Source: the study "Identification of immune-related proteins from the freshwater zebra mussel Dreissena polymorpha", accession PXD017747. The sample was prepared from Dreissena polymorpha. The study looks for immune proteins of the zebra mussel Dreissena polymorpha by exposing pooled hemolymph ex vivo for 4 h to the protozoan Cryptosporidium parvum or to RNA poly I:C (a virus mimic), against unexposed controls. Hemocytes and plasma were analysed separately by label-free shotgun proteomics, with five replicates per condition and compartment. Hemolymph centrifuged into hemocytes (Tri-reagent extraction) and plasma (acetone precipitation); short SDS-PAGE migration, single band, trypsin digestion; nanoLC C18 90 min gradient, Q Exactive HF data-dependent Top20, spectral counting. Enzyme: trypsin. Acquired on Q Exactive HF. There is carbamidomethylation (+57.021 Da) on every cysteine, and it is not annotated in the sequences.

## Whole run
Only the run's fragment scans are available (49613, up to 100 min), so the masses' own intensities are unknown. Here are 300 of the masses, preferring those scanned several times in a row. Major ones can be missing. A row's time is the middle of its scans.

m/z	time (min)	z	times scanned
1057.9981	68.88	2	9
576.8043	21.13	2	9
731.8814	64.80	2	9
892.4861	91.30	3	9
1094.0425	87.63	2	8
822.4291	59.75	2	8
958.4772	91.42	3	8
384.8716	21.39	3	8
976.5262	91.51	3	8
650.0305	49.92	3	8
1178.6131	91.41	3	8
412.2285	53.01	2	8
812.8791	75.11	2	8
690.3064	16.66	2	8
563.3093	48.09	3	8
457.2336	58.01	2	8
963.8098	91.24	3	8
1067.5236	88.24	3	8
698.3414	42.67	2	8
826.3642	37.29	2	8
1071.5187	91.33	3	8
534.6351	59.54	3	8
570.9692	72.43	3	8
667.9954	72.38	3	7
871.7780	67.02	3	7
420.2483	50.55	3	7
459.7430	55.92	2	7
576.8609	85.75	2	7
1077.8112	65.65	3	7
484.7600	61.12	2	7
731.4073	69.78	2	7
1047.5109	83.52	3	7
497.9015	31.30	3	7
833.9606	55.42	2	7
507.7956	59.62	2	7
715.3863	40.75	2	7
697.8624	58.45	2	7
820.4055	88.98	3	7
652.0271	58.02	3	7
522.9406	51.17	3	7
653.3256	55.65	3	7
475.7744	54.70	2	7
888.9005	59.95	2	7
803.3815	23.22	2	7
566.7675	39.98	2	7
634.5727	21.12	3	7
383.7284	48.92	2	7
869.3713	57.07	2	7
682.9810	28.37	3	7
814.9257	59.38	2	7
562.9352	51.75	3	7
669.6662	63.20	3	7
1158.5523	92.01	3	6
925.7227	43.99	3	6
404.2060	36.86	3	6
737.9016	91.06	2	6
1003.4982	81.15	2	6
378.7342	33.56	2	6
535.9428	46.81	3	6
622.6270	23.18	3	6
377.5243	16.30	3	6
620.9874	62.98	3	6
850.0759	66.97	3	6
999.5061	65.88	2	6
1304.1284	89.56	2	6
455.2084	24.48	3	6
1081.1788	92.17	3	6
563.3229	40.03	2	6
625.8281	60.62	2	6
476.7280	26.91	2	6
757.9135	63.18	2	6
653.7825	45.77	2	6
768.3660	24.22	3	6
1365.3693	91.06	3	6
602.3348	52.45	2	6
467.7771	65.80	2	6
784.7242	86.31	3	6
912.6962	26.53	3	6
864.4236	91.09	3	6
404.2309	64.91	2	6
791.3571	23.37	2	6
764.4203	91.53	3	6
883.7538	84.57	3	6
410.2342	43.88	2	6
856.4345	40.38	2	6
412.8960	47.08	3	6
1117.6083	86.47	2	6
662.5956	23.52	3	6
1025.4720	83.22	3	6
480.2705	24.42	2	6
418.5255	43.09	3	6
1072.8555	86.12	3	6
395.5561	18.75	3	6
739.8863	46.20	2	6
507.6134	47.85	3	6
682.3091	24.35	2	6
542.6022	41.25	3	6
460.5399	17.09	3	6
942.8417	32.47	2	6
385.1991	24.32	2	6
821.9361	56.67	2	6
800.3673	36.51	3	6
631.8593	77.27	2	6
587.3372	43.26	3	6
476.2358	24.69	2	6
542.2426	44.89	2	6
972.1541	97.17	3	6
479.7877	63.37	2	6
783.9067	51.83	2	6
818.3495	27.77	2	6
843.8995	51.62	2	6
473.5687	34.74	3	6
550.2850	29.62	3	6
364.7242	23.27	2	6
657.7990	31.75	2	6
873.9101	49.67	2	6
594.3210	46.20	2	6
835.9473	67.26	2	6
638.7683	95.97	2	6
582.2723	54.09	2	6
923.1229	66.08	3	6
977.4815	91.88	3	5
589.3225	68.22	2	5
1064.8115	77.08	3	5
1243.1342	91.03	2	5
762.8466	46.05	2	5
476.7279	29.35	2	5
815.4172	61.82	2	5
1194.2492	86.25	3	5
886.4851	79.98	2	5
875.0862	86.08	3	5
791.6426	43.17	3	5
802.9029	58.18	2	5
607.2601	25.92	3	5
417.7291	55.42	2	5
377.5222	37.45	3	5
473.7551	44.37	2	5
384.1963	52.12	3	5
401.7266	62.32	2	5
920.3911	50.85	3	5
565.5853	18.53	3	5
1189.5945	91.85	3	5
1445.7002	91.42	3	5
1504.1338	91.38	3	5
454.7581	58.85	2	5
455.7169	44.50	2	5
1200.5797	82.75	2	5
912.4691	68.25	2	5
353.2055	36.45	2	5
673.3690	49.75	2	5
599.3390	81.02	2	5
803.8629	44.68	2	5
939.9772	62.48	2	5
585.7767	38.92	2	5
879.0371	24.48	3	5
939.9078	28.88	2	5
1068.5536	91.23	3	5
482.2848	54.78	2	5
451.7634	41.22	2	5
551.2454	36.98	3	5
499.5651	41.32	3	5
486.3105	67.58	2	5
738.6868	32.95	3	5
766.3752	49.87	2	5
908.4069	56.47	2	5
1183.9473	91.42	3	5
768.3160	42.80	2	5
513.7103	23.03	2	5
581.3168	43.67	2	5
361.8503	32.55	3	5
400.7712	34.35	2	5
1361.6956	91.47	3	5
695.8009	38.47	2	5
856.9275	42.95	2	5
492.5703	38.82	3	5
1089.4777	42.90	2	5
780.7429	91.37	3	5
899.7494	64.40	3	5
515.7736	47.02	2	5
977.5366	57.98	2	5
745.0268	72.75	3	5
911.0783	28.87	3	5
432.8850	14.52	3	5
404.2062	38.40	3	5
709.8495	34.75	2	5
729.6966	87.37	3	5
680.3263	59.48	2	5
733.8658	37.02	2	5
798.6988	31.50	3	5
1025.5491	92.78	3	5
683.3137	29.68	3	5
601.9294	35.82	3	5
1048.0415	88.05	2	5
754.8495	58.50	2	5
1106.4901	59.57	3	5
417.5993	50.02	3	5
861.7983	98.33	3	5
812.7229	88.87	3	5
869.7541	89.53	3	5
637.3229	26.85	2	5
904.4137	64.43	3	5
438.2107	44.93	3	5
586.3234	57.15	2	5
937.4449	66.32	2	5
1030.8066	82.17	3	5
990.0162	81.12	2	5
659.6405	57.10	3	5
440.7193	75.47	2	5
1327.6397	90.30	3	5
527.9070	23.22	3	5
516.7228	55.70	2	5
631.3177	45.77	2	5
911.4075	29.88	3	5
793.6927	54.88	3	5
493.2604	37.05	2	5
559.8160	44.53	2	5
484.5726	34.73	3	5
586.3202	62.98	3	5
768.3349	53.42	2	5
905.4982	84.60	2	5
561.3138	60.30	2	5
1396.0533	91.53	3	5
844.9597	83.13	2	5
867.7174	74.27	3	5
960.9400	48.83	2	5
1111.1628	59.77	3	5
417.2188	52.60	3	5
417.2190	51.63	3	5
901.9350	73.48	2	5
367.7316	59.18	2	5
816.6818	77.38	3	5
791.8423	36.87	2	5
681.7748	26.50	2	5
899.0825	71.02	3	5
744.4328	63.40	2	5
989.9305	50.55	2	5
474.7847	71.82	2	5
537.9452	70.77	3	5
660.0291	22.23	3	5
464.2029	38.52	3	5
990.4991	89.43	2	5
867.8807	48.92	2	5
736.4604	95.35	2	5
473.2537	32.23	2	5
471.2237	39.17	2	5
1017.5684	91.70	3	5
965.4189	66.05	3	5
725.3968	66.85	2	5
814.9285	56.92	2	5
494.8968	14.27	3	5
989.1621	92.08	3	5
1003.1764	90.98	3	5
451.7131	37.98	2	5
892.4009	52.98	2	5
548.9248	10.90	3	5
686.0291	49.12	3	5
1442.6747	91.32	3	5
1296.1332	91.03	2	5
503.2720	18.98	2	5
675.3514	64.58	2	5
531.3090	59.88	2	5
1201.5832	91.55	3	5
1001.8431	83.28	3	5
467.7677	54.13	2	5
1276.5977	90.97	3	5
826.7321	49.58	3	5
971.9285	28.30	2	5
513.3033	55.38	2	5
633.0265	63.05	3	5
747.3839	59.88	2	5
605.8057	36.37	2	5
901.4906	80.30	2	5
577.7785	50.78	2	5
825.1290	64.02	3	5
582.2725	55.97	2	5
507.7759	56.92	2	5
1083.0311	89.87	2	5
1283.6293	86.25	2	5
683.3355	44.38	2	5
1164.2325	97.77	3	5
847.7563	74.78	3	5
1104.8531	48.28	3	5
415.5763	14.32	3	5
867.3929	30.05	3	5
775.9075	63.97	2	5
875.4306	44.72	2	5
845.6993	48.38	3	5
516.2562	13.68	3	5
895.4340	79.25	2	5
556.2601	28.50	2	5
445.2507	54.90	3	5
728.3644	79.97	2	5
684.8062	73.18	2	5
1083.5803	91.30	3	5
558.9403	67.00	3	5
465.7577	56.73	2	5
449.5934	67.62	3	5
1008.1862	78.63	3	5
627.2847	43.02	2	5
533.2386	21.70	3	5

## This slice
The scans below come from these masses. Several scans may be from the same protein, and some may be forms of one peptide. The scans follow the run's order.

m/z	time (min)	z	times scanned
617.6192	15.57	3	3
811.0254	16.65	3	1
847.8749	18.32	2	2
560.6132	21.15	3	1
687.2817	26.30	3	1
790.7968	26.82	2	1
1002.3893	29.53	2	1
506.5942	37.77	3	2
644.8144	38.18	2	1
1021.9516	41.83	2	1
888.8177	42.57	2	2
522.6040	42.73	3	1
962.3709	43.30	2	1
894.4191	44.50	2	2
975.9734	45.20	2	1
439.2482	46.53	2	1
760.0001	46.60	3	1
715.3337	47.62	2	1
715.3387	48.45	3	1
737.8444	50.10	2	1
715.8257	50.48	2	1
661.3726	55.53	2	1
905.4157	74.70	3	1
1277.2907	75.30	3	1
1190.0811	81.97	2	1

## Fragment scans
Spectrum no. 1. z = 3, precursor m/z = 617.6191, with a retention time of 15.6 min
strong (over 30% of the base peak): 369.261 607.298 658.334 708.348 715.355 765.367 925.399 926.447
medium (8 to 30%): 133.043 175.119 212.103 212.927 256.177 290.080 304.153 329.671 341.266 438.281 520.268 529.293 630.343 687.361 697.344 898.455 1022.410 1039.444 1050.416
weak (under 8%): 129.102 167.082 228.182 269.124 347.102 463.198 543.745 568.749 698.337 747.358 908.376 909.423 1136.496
Proposed peptide: RVICEGPNCGTSGCKR (almost certain, 99%)
Explained peaks: imm. C(cam) = 133.043, y1 = 175.119, internal-PN = 212.103, a2 = 228.182, b2 = 256.177, internal-GPN = 269.124, internal-CE = 290.080, y5^2 = 304.153, b5^2 = 329.671, a3 = 341.266, internal-CEG = 347.102, b3 = 369.261, y8^2 = 463.198, y4 = 520.268, b4 = 529.293, b9^2 = 543.745, y10^2 = 568.749, y5 = 607.298, a5 = 630.343, b5 = 658.334, a6 = 687.361, b6-H2O = 697.344, y6 = 708.348, b6 = 715.355, y7-H2O = 747.358, y7 = 765.367, a8 = 898.455, y8-NH3 = 908.376, b8-NH3 = 909.423, y8 = 925.399, b8 = 926.447, y9-NH3 = 1022.410, y9 = 1039.444, y10 = 1136.496

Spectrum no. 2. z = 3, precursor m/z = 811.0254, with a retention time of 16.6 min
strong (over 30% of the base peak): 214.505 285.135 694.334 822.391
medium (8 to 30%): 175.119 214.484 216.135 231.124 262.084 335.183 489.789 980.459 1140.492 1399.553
Proposed peptide: SKHFAVTCTGSDCGTQGSSCKR (highly likely, 90%)
Explained peaks: y1 = 175.119, b2 = 216.135, internal-TC = 262.084, internal-HF = 285.135, b3-H2O = 335.183, y6 = 694.334, y7 = 822.391, y9 = 980.459, y10 = 1140.492

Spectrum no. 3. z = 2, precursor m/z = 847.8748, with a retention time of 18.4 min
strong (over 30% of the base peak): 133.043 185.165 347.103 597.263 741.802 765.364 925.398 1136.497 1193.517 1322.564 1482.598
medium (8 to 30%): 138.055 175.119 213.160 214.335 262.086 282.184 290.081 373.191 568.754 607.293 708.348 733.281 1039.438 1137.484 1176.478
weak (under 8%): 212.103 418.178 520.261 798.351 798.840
Compared with scan 1, the neutral mass is about 156.10 Da lighter. Shared peaks include scan 1's y4, y5, y6, y7, y8, y9, y10 and y10^2. Moved by the same mass: scan 1's b3 to 213.160 (b2 here), b4 to 373.191 (b3 here).
Proposed peptide: VICEGPNCGTSGCKR (almost certain, 99%)
Explained peaks: imm. C(cam) = 133.043, y1 = 175.119, a2 = 185.165, internal-PN = 212.103, b2 = 213.160, internal-CE-CO = 262.086, internal-CE = 290.081, internal-CEG = 347.103, b3 = 373.191, y4 = 520.261, y10^2 = 568.754, y11^2 = 597.263, y5 = 607.293, y6 = 708.348, y13-NH3^2 = 733.281, y13^2 = 741.802, y7 = 765.364, y14^2 = 798.351, y8 = 925.398, y9 = 1039.438, y10 = 1136.497, y11-NH3 = 1176.478, y11 = 1193.517, y12 = 1322.564, y13 = 1482.598

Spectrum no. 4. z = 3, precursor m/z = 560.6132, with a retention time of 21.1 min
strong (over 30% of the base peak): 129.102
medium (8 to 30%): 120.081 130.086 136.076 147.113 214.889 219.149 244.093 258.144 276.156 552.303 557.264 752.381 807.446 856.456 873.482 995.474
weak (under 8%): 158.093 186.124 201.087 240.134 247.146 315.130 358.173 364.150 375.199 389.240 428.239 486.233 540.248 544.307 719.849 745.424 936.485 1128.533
Proposed peptide: GGKDQAKNEAEYIEK (almost certain, 99%)
Explained peaks: y1-H2O = 129.102, y1-NH3 = 130.086, imm. Y = 136.076, y1 = 147.113, y2-H2O = 258.144, y2 = 276.156, internal-DQA = 315.130, b4 = 358.173, internal-AEY = 364.150, y3 = 389.240, b5 = 486.233, b6-NH3 = 540.248, y4 = 552.303, b6 = 557.264, y6 = 752.381, y8 = 995.474, b11 = 1128.533

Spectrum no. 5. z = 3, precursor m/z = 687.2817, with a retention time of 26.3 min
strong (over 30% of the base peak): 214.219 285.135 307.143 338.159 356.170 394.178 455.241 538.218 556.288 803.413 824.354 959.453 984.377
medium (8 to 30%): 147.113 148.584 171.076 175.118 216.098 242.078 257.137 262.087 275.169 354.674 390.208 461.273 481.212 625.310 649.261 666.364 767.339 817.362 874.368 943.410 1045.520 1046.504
Proposed peptide: HFAVTCTGSDCGTQGSSCK (almost certain, 99%)
Explained peaks: y1 = 147.113, a2 = 257.137, internal-TC = 262.087, b2 = 285.135, y2 = 307.143, b3-H2O = 338.159, b3 = 356.170, y3 = 394.178, b4 = 455.241, y4 = 481.212, b5 = 556.288, y6-NH3 = 649.261, y7 = 767.339, b7 = 817.362, y8 = 824.354, b9-H2O = 943.410, y9 = 984.377

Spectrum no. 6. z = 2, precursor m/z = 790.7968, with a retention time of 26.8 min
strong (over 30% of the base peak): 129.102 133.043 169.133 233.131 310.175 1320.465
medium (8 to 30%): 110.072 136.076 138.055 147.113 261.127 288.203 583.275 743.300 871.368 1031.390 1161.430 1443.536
Proposed peptide: M(ox)LCECQCSGEYK (almost certain, 99%)
Explained peaks: y1-H2O = 129.102, imm. C(cam) = 133.043, imm. Y = 136.076, y1 = 147.113, a2 = 233.131, b2 = 261.127, y2 = 310.175, y5 = 583.275, y6 = 743.300, y7 = 871.368, y8 = 1031.390, y10 = 1320.465

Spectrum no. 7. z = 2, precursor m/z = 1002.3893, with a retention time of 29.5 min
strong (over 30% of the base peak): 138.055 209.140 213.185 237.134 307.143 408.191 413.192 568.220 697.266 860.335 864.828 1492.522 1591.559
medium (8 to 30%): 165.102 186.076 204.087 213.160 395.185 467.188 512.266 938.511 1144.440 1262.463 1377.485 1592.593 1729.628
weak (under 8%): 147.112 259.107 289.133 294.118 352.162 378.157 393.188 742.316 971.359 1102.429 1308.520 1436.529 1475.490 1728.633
Proposed peptide: FQHVDDCNQYECTCK (almost certain, 99%)
Explained peaks: y1 = 147.112, internal-HV-CO = 209.140, internal-HV = 237.134, b2-NH3 = 259.107, y2-H2O = 289.133, y2 = 307.143, internal-HVD = 352.162, b3-H2O = 395.185, y3 = 408.191, b3 = 413.192, internal-HVDD = 467.188, b4 = 512.266, y4 = 568.220, y5 = 697.266, b6 = 742.316, y6 = 860.335, y13^2 = 864.828, y7-NH3 = 971.359, y8 = 1102.429, b9 = 1144.440, y9 = 1262.463, y10 = 1377.485, b11 = 1436.529, y11-NH3 = 1475.490, y11 = 1492.522, y12 = 1591.559, y13 = 1728.633, y13 iso1 = 1729.628

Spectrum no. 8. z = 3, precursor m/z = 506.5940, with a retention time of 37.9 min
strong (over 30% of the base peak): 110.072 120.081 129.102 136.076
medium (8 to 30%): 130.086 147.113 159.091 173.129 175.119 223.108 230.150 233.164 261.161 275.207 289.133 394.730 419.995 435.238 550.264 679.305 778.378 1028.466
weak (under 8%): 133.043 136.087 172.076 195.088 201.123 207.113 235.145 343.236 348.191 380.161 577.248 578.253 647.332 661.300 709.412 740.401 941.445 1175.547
Proposed peptide: TKLFSYVEDCKK (almost certain, 99%)
Explained peaks: imm. F = 120.081, y1-H2O = 129.102, y1-NH3 = 130.086, imm. C(cam) = 133.043, imm. Y = 136.076, y1 = 147.113, b2 = 230.150, internal-LF-CO = 233.164, internal-LF = 261.161, y2 = 275.207, internal-CK = 289.133, b3 = 343.236, internal-LFS = 348.191, y3 = 435.238, y4 = 550.264, y5-H2O = 661.300, y5 = 679.305, b6 = 740.401, y6 = 778.378, y7 = 941.445, y8 = 1028.466, y9 = 1175.547

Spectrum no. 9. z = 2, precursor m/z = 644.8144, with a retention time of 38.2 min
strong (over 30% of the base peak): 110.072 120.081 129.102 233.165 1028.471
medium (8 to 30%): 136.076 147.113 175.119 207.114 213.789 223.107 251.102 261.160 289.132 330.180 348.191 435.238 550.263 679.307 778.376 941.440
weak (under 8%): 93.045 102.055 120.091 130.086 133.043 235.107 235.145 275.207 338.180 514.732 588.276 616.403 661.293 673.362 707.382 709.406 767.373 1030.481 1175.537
Compared with scan 8, the neutral mass is about 229.15 Da lighter. The peaks in common include that scan's y2, y3, y4, y5, y6, y7, y8 and y9.
Proposed peptide: LFSYVEDCKK (almost certain, 99%)
Explained peaks: imm. E = 102.055, imm. F = 120.081, y1-H2O = 129.102, y1-NH3 = 130.086, imm. C(cam) = 133.043, imm. Y = 136.076, y1 = 147.113, internal-FS-CO = 207.114, internal-SY-CO = 223.107, a2 = 233.165, internal-FS = 235.107, internal-SY = 251.102, b2 = 261.160, y2 = 275.207, internal-CK = 289.132, b3-H2O = 330.180, b3 = 348.191, y3 = 435.238, y4 = 550.263, y9^2 = 588.276, y5-H2O = 661.293, y5 = 679.307, y6 = 778.376, y7 = 941.440, y8 = 1028.471, y9 = 1175.537

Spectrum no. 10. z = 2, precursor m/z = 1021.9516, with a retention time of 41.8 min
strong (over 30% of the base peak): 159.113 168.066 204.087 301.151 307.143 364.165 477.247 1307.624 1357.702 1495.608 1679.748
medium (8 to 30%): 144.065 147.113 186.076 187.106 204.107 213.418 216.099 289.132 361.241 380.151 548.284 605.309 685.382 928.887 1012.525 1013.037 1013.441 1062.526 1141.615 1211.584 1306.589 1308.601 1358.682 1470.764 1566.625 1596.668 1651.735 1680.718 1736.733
Proposed peptide: SVNFCEEDRQTEALGCK (almost certain, 99%)
Explained peaks: y1 = 147.113, a2 = 159.113, b2 = 187.106, y2-H2O = 289.132, b3 = 301.151, y2 = 307.143, y3 = 364.165, y4 = 477.247, y5 = 548.284, y15^2 = 928.887, p-NH3^2 = 1013.441, y9 = 1062.526, y11 = 1306.589, b12 = 1495.608, b13 = 1566.625, a14 = 1651.735, b14 = 1679.748, b15 = 1736.733

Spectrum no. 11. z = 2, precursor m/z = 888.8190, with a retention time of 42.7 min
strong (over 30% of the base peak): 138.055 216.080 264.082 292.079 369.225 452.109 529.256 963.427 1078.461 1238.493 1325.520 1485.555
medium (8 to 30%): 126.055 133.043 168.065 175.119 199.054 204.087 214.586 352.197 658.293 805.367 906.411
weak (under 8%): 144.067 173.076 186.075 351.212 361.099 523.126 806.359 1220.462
Proposed peptide: CMCSCDGTFECPPR (almost certain, 99%)
Explained peaks: a1 = 133.043, y1 = 175.119, a2 = 264.082, b2 = 292.079, y3-H2O = 351.212, y3-NH3 = 352.197, y3 = 369.225, b3 = 452.109, internal-CSCD = 523.126, y4 = 529.256, y5 = 658.293, y6 = 805.367, y7 = 906.411, y8 = 963.427, y9 = 1078.461, y10 = 1238.493, y11 = 1325.520, y12 = 1485.555

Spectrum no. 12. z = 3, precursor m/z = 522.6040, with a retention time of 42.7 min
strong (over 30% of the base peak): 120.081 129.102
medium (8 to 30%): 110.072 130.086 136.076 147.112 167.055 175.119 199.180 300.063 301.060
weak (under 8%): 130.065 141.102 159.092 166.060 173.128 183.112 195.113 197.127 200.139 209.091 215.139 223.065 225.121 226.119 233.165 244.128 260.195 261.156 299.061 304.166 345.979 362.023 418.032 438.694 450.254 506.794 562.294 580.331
Proposed peptide: no peptide assigned

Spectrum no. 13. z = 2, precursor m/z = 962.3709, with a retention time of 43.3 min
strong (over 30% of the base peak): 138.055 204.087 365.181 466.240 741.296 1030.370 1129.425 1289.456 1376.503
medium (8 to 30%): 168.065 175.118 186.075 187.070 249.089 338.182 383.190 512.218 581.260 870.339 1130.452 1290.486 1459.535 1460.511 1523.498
Proposed peptide: EGLTM(ox)SCVCECDGAYR (almost certain, 99%)
Explained peaks: y1 = 175.118, b2 = 187.070, internal-TM(ox) = 249.089, y2 = 338.182, b4-H2O = 383.190, y4 = 466.240, y5 = 581.260, y6 = 741.296, y7 = 870.339, y8 = 1030.370, y9 = 1129.425, y10 = 1289.456, y11 = 1376.503, y12-CH4SO = 1459.535

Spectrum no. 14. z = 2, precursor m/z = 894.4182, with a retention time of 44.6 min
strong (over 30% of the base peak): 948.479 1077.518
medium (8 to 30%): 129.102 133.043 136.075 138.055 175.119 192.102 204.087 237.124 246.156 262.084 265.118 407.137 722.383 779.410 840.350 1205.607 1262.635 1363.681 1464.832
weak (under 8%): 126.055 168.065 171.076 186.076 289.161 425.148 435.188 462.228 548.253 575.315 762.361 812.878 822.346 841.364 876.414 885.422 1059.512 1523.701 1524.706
Proposed peptide: YTCTGKEPEFLSEAR (almost certain, 99%)
Explained peaks: imm. C(cam) = 133.043, imm. Y = 136.075, y1 = 175.119, a2 = 237.124, y2 = 246.156, internal-TC = 262.084, b2 = 265.118, b3-H2O = 407.137, b3 = 425.148, y4 = 462.228, y5 = 575.315, y6 = 722.383, y13^2 = 762.361, y14^2 = 812.878, b7-H2O = 822.346, b7 = 840.350, y8 = 948.479, y9-H2O = 1059.512, y9 = 1077.518, y10 = 1205.607, y11 = 1262.635, y12 = 1363.681, y13 = 1523.701, y13 iso1 = 1524.706

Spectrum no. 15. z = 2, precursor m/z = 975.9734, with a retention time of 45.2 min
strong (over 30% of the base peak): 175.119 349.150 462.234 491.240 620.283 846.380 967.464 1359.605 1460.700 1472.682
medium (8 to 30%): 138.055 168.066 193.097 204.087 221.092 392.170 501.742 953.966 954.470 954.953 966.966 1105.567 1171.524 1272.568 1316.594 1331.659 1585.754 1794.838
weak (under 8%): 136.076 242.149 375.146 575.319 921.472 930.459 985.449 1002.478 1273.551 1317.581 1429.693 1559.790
Proposed peptide: GYQIISTGERPEEVGCR (almost certain, 99%)
Explained peaks: imm. Y = 136.076, y1 = 175.119, a2 = 193.097, b2 = 221.092, internal-QI = 242.149, b3 = 349.150, y3-NH3 = 375.146, y3 = 392.170, b4 = 462.234, y4 = 491.240, y8^2 = 501.742, b5 = 575.319, y5 = 620.283, y7 = 846.380, p-H2O^2 = 966.966, p-NH3^2 = 967.464, y8-NH3 = 985.449, y8 = 1002.478, b10 = 1105.567, y10-NH3 = 1171.524, y11-NH3 = 1272.568, b12 = 1331.659, y12-NH3 = 1359.605, b13 = 1460.700, y13-NH3 = 1472.682, y14-NH3 = 1585.754

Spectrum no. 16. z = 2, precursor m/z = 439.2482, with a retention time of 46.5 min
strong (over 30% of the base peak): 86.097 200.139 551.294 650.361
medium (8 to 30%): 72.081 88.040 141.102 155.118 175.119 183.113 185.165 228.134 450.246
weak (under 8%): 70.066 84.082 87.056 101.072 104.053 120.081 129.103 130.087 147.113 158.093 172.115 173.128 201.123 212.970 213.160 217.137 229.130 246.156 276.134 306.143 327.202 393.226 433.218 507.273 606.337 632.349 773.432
Proposed peptide: NIVTGFAR (almost certain, 99%)
Explained peaks: imm. V = 72.081, imm. L/I = 86.097, a1 = 87.056, imm. F = 120.081, y1-NH3 = 158.093, internal-VT-CO = 173.128, y1 = 175.119, internal-VT-H2O = 183.113, internal-IV-CO = 185.165, a2 = 200.139, internal-VT = 201.123, internal-IV = 213.160, b2 = 228.134, y2-NH3 = 229.130, y2 = 246.156, internal-GFA = 276.134, internal-TGF = 306.143, b3 = 327.202, y3 = 393.226, y4-NH3 = 433.218, y4 = 450.246, y5 = 551.294, y6 = 650.361

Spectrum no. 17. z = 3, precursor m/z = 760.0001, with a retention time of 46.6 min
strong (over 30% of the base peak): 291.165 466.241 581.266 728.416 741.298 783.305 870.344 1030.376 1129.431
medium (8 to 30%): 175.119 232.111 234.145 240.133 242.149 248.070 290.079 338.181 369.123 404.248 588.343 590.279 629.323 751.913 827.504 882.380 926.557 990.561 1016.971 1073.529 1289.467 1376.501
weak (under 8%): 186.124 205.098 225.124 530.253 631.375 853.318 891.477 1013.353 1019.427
Proposed peptide: LQKEGLTMSCVCECDGAYR picked at isotope +1 (almost certain, 99%)
Explained peaks: y1 = 175.119, b2-NH3 = 225.124, b2 = 242.149, internal-SC = 248.070, internal-CE = 290.079, y2 = 338.181, y4 = 466.241, y5 = 581.266, y6 = 741.298, y7-NH3 = 853.318, y7 = 870.344, y8-NH3 = 1013.353, y8 = 1030.376, y9 = 1129.431, y10 = 1289.467, y11 = 1376.501

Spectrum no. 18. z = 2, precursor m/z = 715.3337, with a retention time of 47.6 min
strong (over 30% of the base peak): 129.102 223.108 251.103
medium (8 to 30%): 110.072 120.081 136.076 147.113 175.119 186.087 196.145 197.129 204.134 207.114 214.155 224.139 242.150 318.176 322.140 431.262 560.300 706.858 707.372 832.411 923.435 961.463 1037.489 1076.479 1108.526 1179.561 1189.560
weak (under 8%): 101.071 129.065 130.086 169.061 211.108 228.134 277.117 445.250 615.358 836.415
Proposed peptide: SYAANSEFELNGK (almost certain, 99%)
Explained peaks: imm. F = 120.081, y1-H2O = 129.102, y1-NH3 = 130.086, imm. Y = 136.076, y1 = 147.113, internal-AN = 186.087, y2 = 204.134, a2 = 223.108, internal-LN = 228.134, b2 = 251.103, internal-EF = 277.117, y3 = 318.176, b3 = 322.140, y4 = 431.262, y5 = 560.300, y6 = 707.372, y7 = 836.415, y9 = 1037.489, y10 = 1108.526, y11 = 1179.561
Likely co-fragmented peptide: QLIDEGCAVNGVR (2+), giving y1 = 175.119, b2 = 242.150, y4 = 445.250, y6 = 615.358, y8 = 832.411, y10 = 1076.479, y11 = 1189.560

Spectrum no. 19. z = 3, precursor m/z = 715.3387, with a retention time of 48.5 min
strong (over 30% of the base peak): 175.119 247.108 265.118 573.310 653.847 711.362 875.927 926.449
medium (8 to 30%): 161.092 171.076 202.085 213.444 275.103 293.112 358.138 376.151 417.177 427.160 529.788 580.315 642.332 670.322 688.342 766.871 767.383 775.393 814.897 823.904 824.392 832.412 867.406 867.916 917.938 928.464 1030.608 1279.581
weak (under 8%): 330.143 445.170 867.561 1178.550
Proposed peptide: EYTSNQDFTLTRN(deam)GNNIR (almost certain, 98%)
Explained peaks: y1 = 175.119, a2 = 265.118, b2-H2O = 275.103, b2 = 293.112, internal-SNQ = 330.143, internal-NQD = 358.138, b3-H2O = 376.151, internal-SNQD = 445.170, y9^2 = 529.788, y5 = 573.310, y10^2 = 580.315, y11^2 = 653.847, y6 = 688.342, y12^2 = 711.362, y13-NH3^2 = 766.871, y13^2 = 775.393, y14-NH3^2 = 823.904, y14^2 = 832.412, y15-NH3^2 = 867.406, y15^2 = 875.927, y16-NH3^2 = 917.938, y16^2 = 926.449, y8-NH3 = 928.464

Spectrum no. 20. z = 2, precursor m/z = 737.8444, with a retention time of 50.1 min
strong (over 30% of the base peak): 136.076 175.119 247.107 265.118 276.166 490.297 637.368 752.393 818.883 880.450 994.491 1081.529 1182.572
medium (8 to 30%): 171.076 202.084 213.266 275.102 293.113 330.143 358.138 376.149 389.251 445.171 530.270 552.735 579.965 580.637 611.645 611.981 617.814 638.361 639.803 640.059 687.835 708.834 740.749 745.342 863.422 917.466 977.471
Proposed peptide: EYTSNQDFTLTR (almost certain, 99%)
Explained peaks: imm. Y = 136.076, y1 = 175.119, internal-SN = 202.084, a2 = 265.118, b2-H2O = 275.102, y2 = 276.166, b2 = 293.113, internal-SNQ = 330.143, internal-NQD = 358.138, b3-H2O = 376.149, y3 = 389.251, y4 = 490.297, y5 = 637.368, y6 = 752.393, y7-NH3 = 863.422, y7 = 880.450, y8-NH3 = 977.471, y8 = 994.491, y9 = 1081.529, y10 = 1182.572

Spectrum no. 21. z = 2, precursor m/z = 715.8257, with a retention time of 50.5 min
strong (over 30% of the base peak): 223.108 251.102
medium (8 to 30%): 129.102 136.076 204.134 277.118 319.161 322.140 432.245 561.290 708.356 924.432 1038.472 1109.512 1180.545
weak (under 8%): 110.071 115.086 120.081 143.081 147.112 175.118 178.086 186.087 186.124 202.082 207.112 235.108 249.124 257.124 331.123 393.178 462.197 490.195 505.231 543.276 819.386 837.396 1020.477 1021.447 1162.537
Compared with scan 18, the neutral mass is about 0.98 Da heavier. Shared peaks include scan 18's b2, b3, y1 and y2. Moved by the same mass: scan 18's y3 to 319.161, y4 to 432.245, y5 to 561.290, y6 to 708.356, y7 to 837.396.
Proposed peptide: SYAANSEFELN(deam)GK (almost certain, 99%)
Explained peaks: internal-AA-CO = 115.086, imm. F = 120.081, y1-H2O = 129.102, imm. Y = 136.076, internal-AA = 143.081, y1 = 147.112, internal-AN = 186.087, y2-H2O = 186.124, internal-NS = 202.082, y2 = 204.134, internal-YA-CO = 207.112, a2 = 223.108, internal-YA = 235.108, internal-EF-CO = 249.124, b2 = 251.102, internal-AAN = 257.124, internal-EF = 277.118, y3 = 319.161, b3 = 322.140, internal-NSE = 331.123, b4 = 393.178, y4 = 432.245, b5-NH3 = 490.195, internal-FELN(deam) = 505.231, y5-H2O = 543.276, y5 = 561.290, y6 = 708.356, y7-H2O = 819.386, y7 = 837.396, y8 = 924.432, y9-NH3 = 1021.447, y9 = 1038.472, y10 = 1109.512, y11-H2O = 1162.537, y11 = 1180.545

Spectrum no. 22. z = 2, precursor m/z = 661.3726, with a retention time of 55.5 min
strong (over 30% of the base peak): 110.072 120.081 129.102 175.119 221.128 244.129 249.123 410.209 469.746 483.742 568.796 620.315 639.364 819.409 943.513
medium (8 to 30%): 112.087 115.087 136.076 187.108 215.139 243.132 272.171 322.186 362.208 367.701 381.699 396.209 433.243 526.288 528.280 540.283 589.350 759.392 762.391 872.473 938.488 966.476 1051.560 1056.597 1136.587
Proposed peptide: TFIAIRPSGFGR (highly likely, 90%)
Explained peaks: imm. R-NH3 = 112.087, imm. F = 120.081, y1 = 175.119, a2 = 221.128, b2 = 249.123, b3 = 362.208, b4 = 433.243, y6 = 620.315, y7-NH3 = 759.392, y8-NH3 = 872.473, y9-NH3 = 943.513, y10-NH3 = 1056.597

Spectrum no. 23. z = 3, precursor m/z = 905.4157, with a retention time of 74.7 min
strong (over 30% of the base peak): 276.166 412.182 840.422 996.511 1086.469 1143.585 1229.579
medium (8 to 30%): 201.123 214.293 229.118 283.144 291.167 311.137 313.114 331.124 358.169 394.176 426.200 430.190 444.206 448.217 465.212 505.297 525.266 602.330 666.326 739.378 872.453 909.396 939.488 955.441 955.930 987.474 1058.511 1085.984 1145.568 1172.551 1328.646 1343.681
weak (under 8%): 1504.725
Proposed peptide: IDNTVFDGCSTCSIFGVTYKGDTR picked at isotope +1 (highly likely, 90%)
Explained peaks: a2 = 201.123, b2 = 229.118, y2 = 276.166, internal-DNT-H2O = 313.114, internal-DNT = 331.124, b4-H2O = 426.200, internal-DNTV = 430.190, b4 = 444.206, y4 = 448.217, b5-H2O = 525.266, y6 = 739.378, y7 = 840.422, y8 = 939.488, y9 = 996.511, y19^2 = 1085.984, y10 = 1143.585, y12 = 1343.681

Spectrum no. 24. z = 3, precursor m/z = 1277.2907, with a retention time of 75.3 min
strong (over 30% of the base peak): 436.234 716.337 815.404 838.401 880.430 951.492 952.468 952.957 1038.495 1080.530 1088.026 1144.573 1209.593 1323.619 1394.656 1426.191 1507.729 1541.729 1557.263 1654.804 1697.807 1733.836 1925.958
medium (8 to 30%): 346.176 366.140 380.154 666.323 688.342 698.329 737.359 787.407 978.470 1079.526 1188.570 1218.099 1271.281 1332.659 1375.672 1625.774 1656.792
Proposed peptide: YSIAGSHVYTSGARPSGPDTAVIFANEELTATEFGGR picked at isotope +1 (almost certain, 99%)
Explained peaks: b3-H2O = 346.176, y4 = 436.234, y6 = 666.323, a7 = 688.342, b7-H2O = 698.329, b7 = 716.337, y7 = 737.359, a8 = 787.407, b8 = 815.404, y8 = 838.401, y9 = 951.492, b9 = 978.470, b21^2 = 1038.495, b10 = 1079.526, y10 = 1080.530, b22^2 = 1088.026, b23^2 = 1144.573, y11 = 1209.593, b24^2 = 1218.099, p-NH3^3 = 1271.281, y12 = 1323.619, y27^2 = 1375.672, y13 = 1394.656, y28^2 = 1426.191, y29^2 = 1507.729, y14 = 1541.729, y30^2 = 1557.263, y31^2 = 1625.774, y15 = 1654.804, y33^2 = 1697.807, y18 = 1925.958

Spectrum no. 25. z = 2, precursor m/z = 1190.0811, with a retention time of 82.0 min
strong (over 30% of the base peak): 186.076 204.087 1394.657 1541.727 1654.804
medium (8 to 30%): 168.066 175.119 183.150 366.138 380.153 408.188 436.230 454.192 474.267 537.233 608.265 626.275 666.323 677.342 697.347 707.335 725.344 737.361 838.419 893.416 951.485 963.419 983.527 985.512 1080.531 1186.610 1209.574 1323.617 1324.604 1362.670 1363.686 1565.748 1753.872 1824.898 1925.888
Proposed peptide: PSGPDTAVIFANEELTATEFGGR (almost certain, 99%)
Explained peaks: y1 = 175.119, y4 = 436.230, b5 = 454.192, b6-H2O = 537.233, b7-H2O = 608.265, b7 = 626.275, y6 = 666.323, a8 = 697.347, b8-H2O = 707.335, b8 = 725.344, y7 = 737.361, b9 = 838.419, y9 = 951.485, y10 = 1080.531, y11 = 1209.574, y12 = 1323.617, y13 = 1394.657, b15 = 1541.727, y15 = 1654.804, y16 = 1753.872, y17 = 1824.898, b19-H2O = 1925.888

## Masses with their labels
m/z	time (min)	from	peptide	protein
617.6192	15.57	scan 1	RVICEGPNCGTSGCKR	Uncharacterized protein (A0A9D4RH80)
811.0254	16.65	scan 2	SKHFAVTCTGSDCGTQGSSCKR	Uncharacterized protein (A0A9D4RH80)
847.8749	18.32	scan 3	VICEGPNCGTSGCKR	Uncharacterized protein (A0A9D4RH80)
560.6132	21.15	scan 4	GGKDQAKNEAEYIEK	Acetyl-coenzyme A carboxylase carboxyl transferase subunit beta domain-containing protein (A0A9D4FW99)
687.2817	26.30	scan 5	HFAVTCTGSDCGTQGSSCK	Uncharacterized protein (A0A9D4RH80)
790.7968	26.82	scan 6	M(ox)LCECQCSGEYK	Uncharacterized protein (A0A9D4RH80)
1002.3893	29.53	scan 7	FQHVDDCNQYECTCK	Uncharacterized protein (A0A9D4RH80)
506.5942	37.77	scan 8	TKLFSYVEDCKK	Uncharacterized protein (A0A9D4RH80)
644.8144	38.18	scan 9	LFSYVEDCKK	Uncharacterized protein (A0A9D4RH80)
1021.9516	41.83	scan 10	SVNFCEEDRQTEALGCK	Uncharacterized protein (A0A9D4RH80)
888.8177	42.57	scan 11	CMCSCDGTFECPPR	Uncharacterized protein (A0A9D4RH80)
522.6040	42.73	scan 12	unlabelled	-
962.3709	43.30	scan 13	EGLTM(ox)SCVCECDGAYR	Uncharacterized protein (A0A9D4RH80)
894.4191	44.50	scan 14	YTCTGKEPEFLSEAR	Uncharacterized protein (A0A9D4RH80)
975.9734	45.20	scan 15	GYQIISTGERPEEVGCR	Uncharacterized protein (A0A9D4RH80)
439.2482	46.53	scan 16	NIVTGFAR	Acetyl-coenzyme A carboxylase carboxyl transferase subunit beta domain-containing protein (A0A9D4FW99)
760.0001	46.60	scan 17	LQKEGLTMSCVCECDGAYR picked at isotope +1	Uncharacterized protein (A0A9D4RH80)
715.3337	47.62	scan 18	SYAANSEFELNGK	Uncharacterized protein (A0A9D4RH80)
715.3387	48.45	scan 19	EYTSNQDFTLTRN(deam)GNNIR	Uncharacterized protein (A0A9D4RH80)
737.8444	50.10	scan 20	EYTSNQDFTLTR	Uncharacterized protein (A0A9D4RH80)
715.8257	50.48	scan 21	SYAANSEFELN(deam)GK	Uncharacterized protein (A0A9D4RH80)
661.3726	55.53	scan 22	TFIAIRPSGFGR	Uncharacterized protein (A0A9D4RH80)
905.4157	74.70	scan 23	IDNTVFDGCSTCSIFGVTYKGDTR picked at isotope +1	Uncharacterized protein (A0A9D4RH80)
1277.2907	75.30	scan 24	YSIAGSHVYTSGARPSGPDTAVIFANEELTATEFGGR picked at isotope +1	Uncharacterized protein (A0A9D4RH80)
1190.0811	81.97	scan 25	PSGPDTAVIFANEELTATEFGGR	Uncharacterized protein (A0A9D4RH80)

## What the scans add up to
- Scans 1, 2, 3, 5, 6, 7, 8, 9, 10, 11, 13, 14, 15, 17, 18, 19, 20, 21, 22, 23, 24 and 25: 21 peptides of Uncharacterized protein (DPMN_031324, A0A9D4RH80). These scans cover residues 2171-2186, 2258-2276, 2303-2315, 2330-2351, 2388-2404, 2456-2473, 2489-2512, 2522-2533, 2599-2613, 2618-2654, 2744-2757, 2793-2807, 2853-2864, 3010-3026 and 3034-3045 of its 3067 residues.
- Scans 4 and 16: 2 peptides of Acetyl-coenzyme A carboxylase carboxyl transferase subunit beta domain-containing protein (DPMN_132503, A0A9D4FW99). These scans cover residues 28-35 and 102-116 of its 157 residues.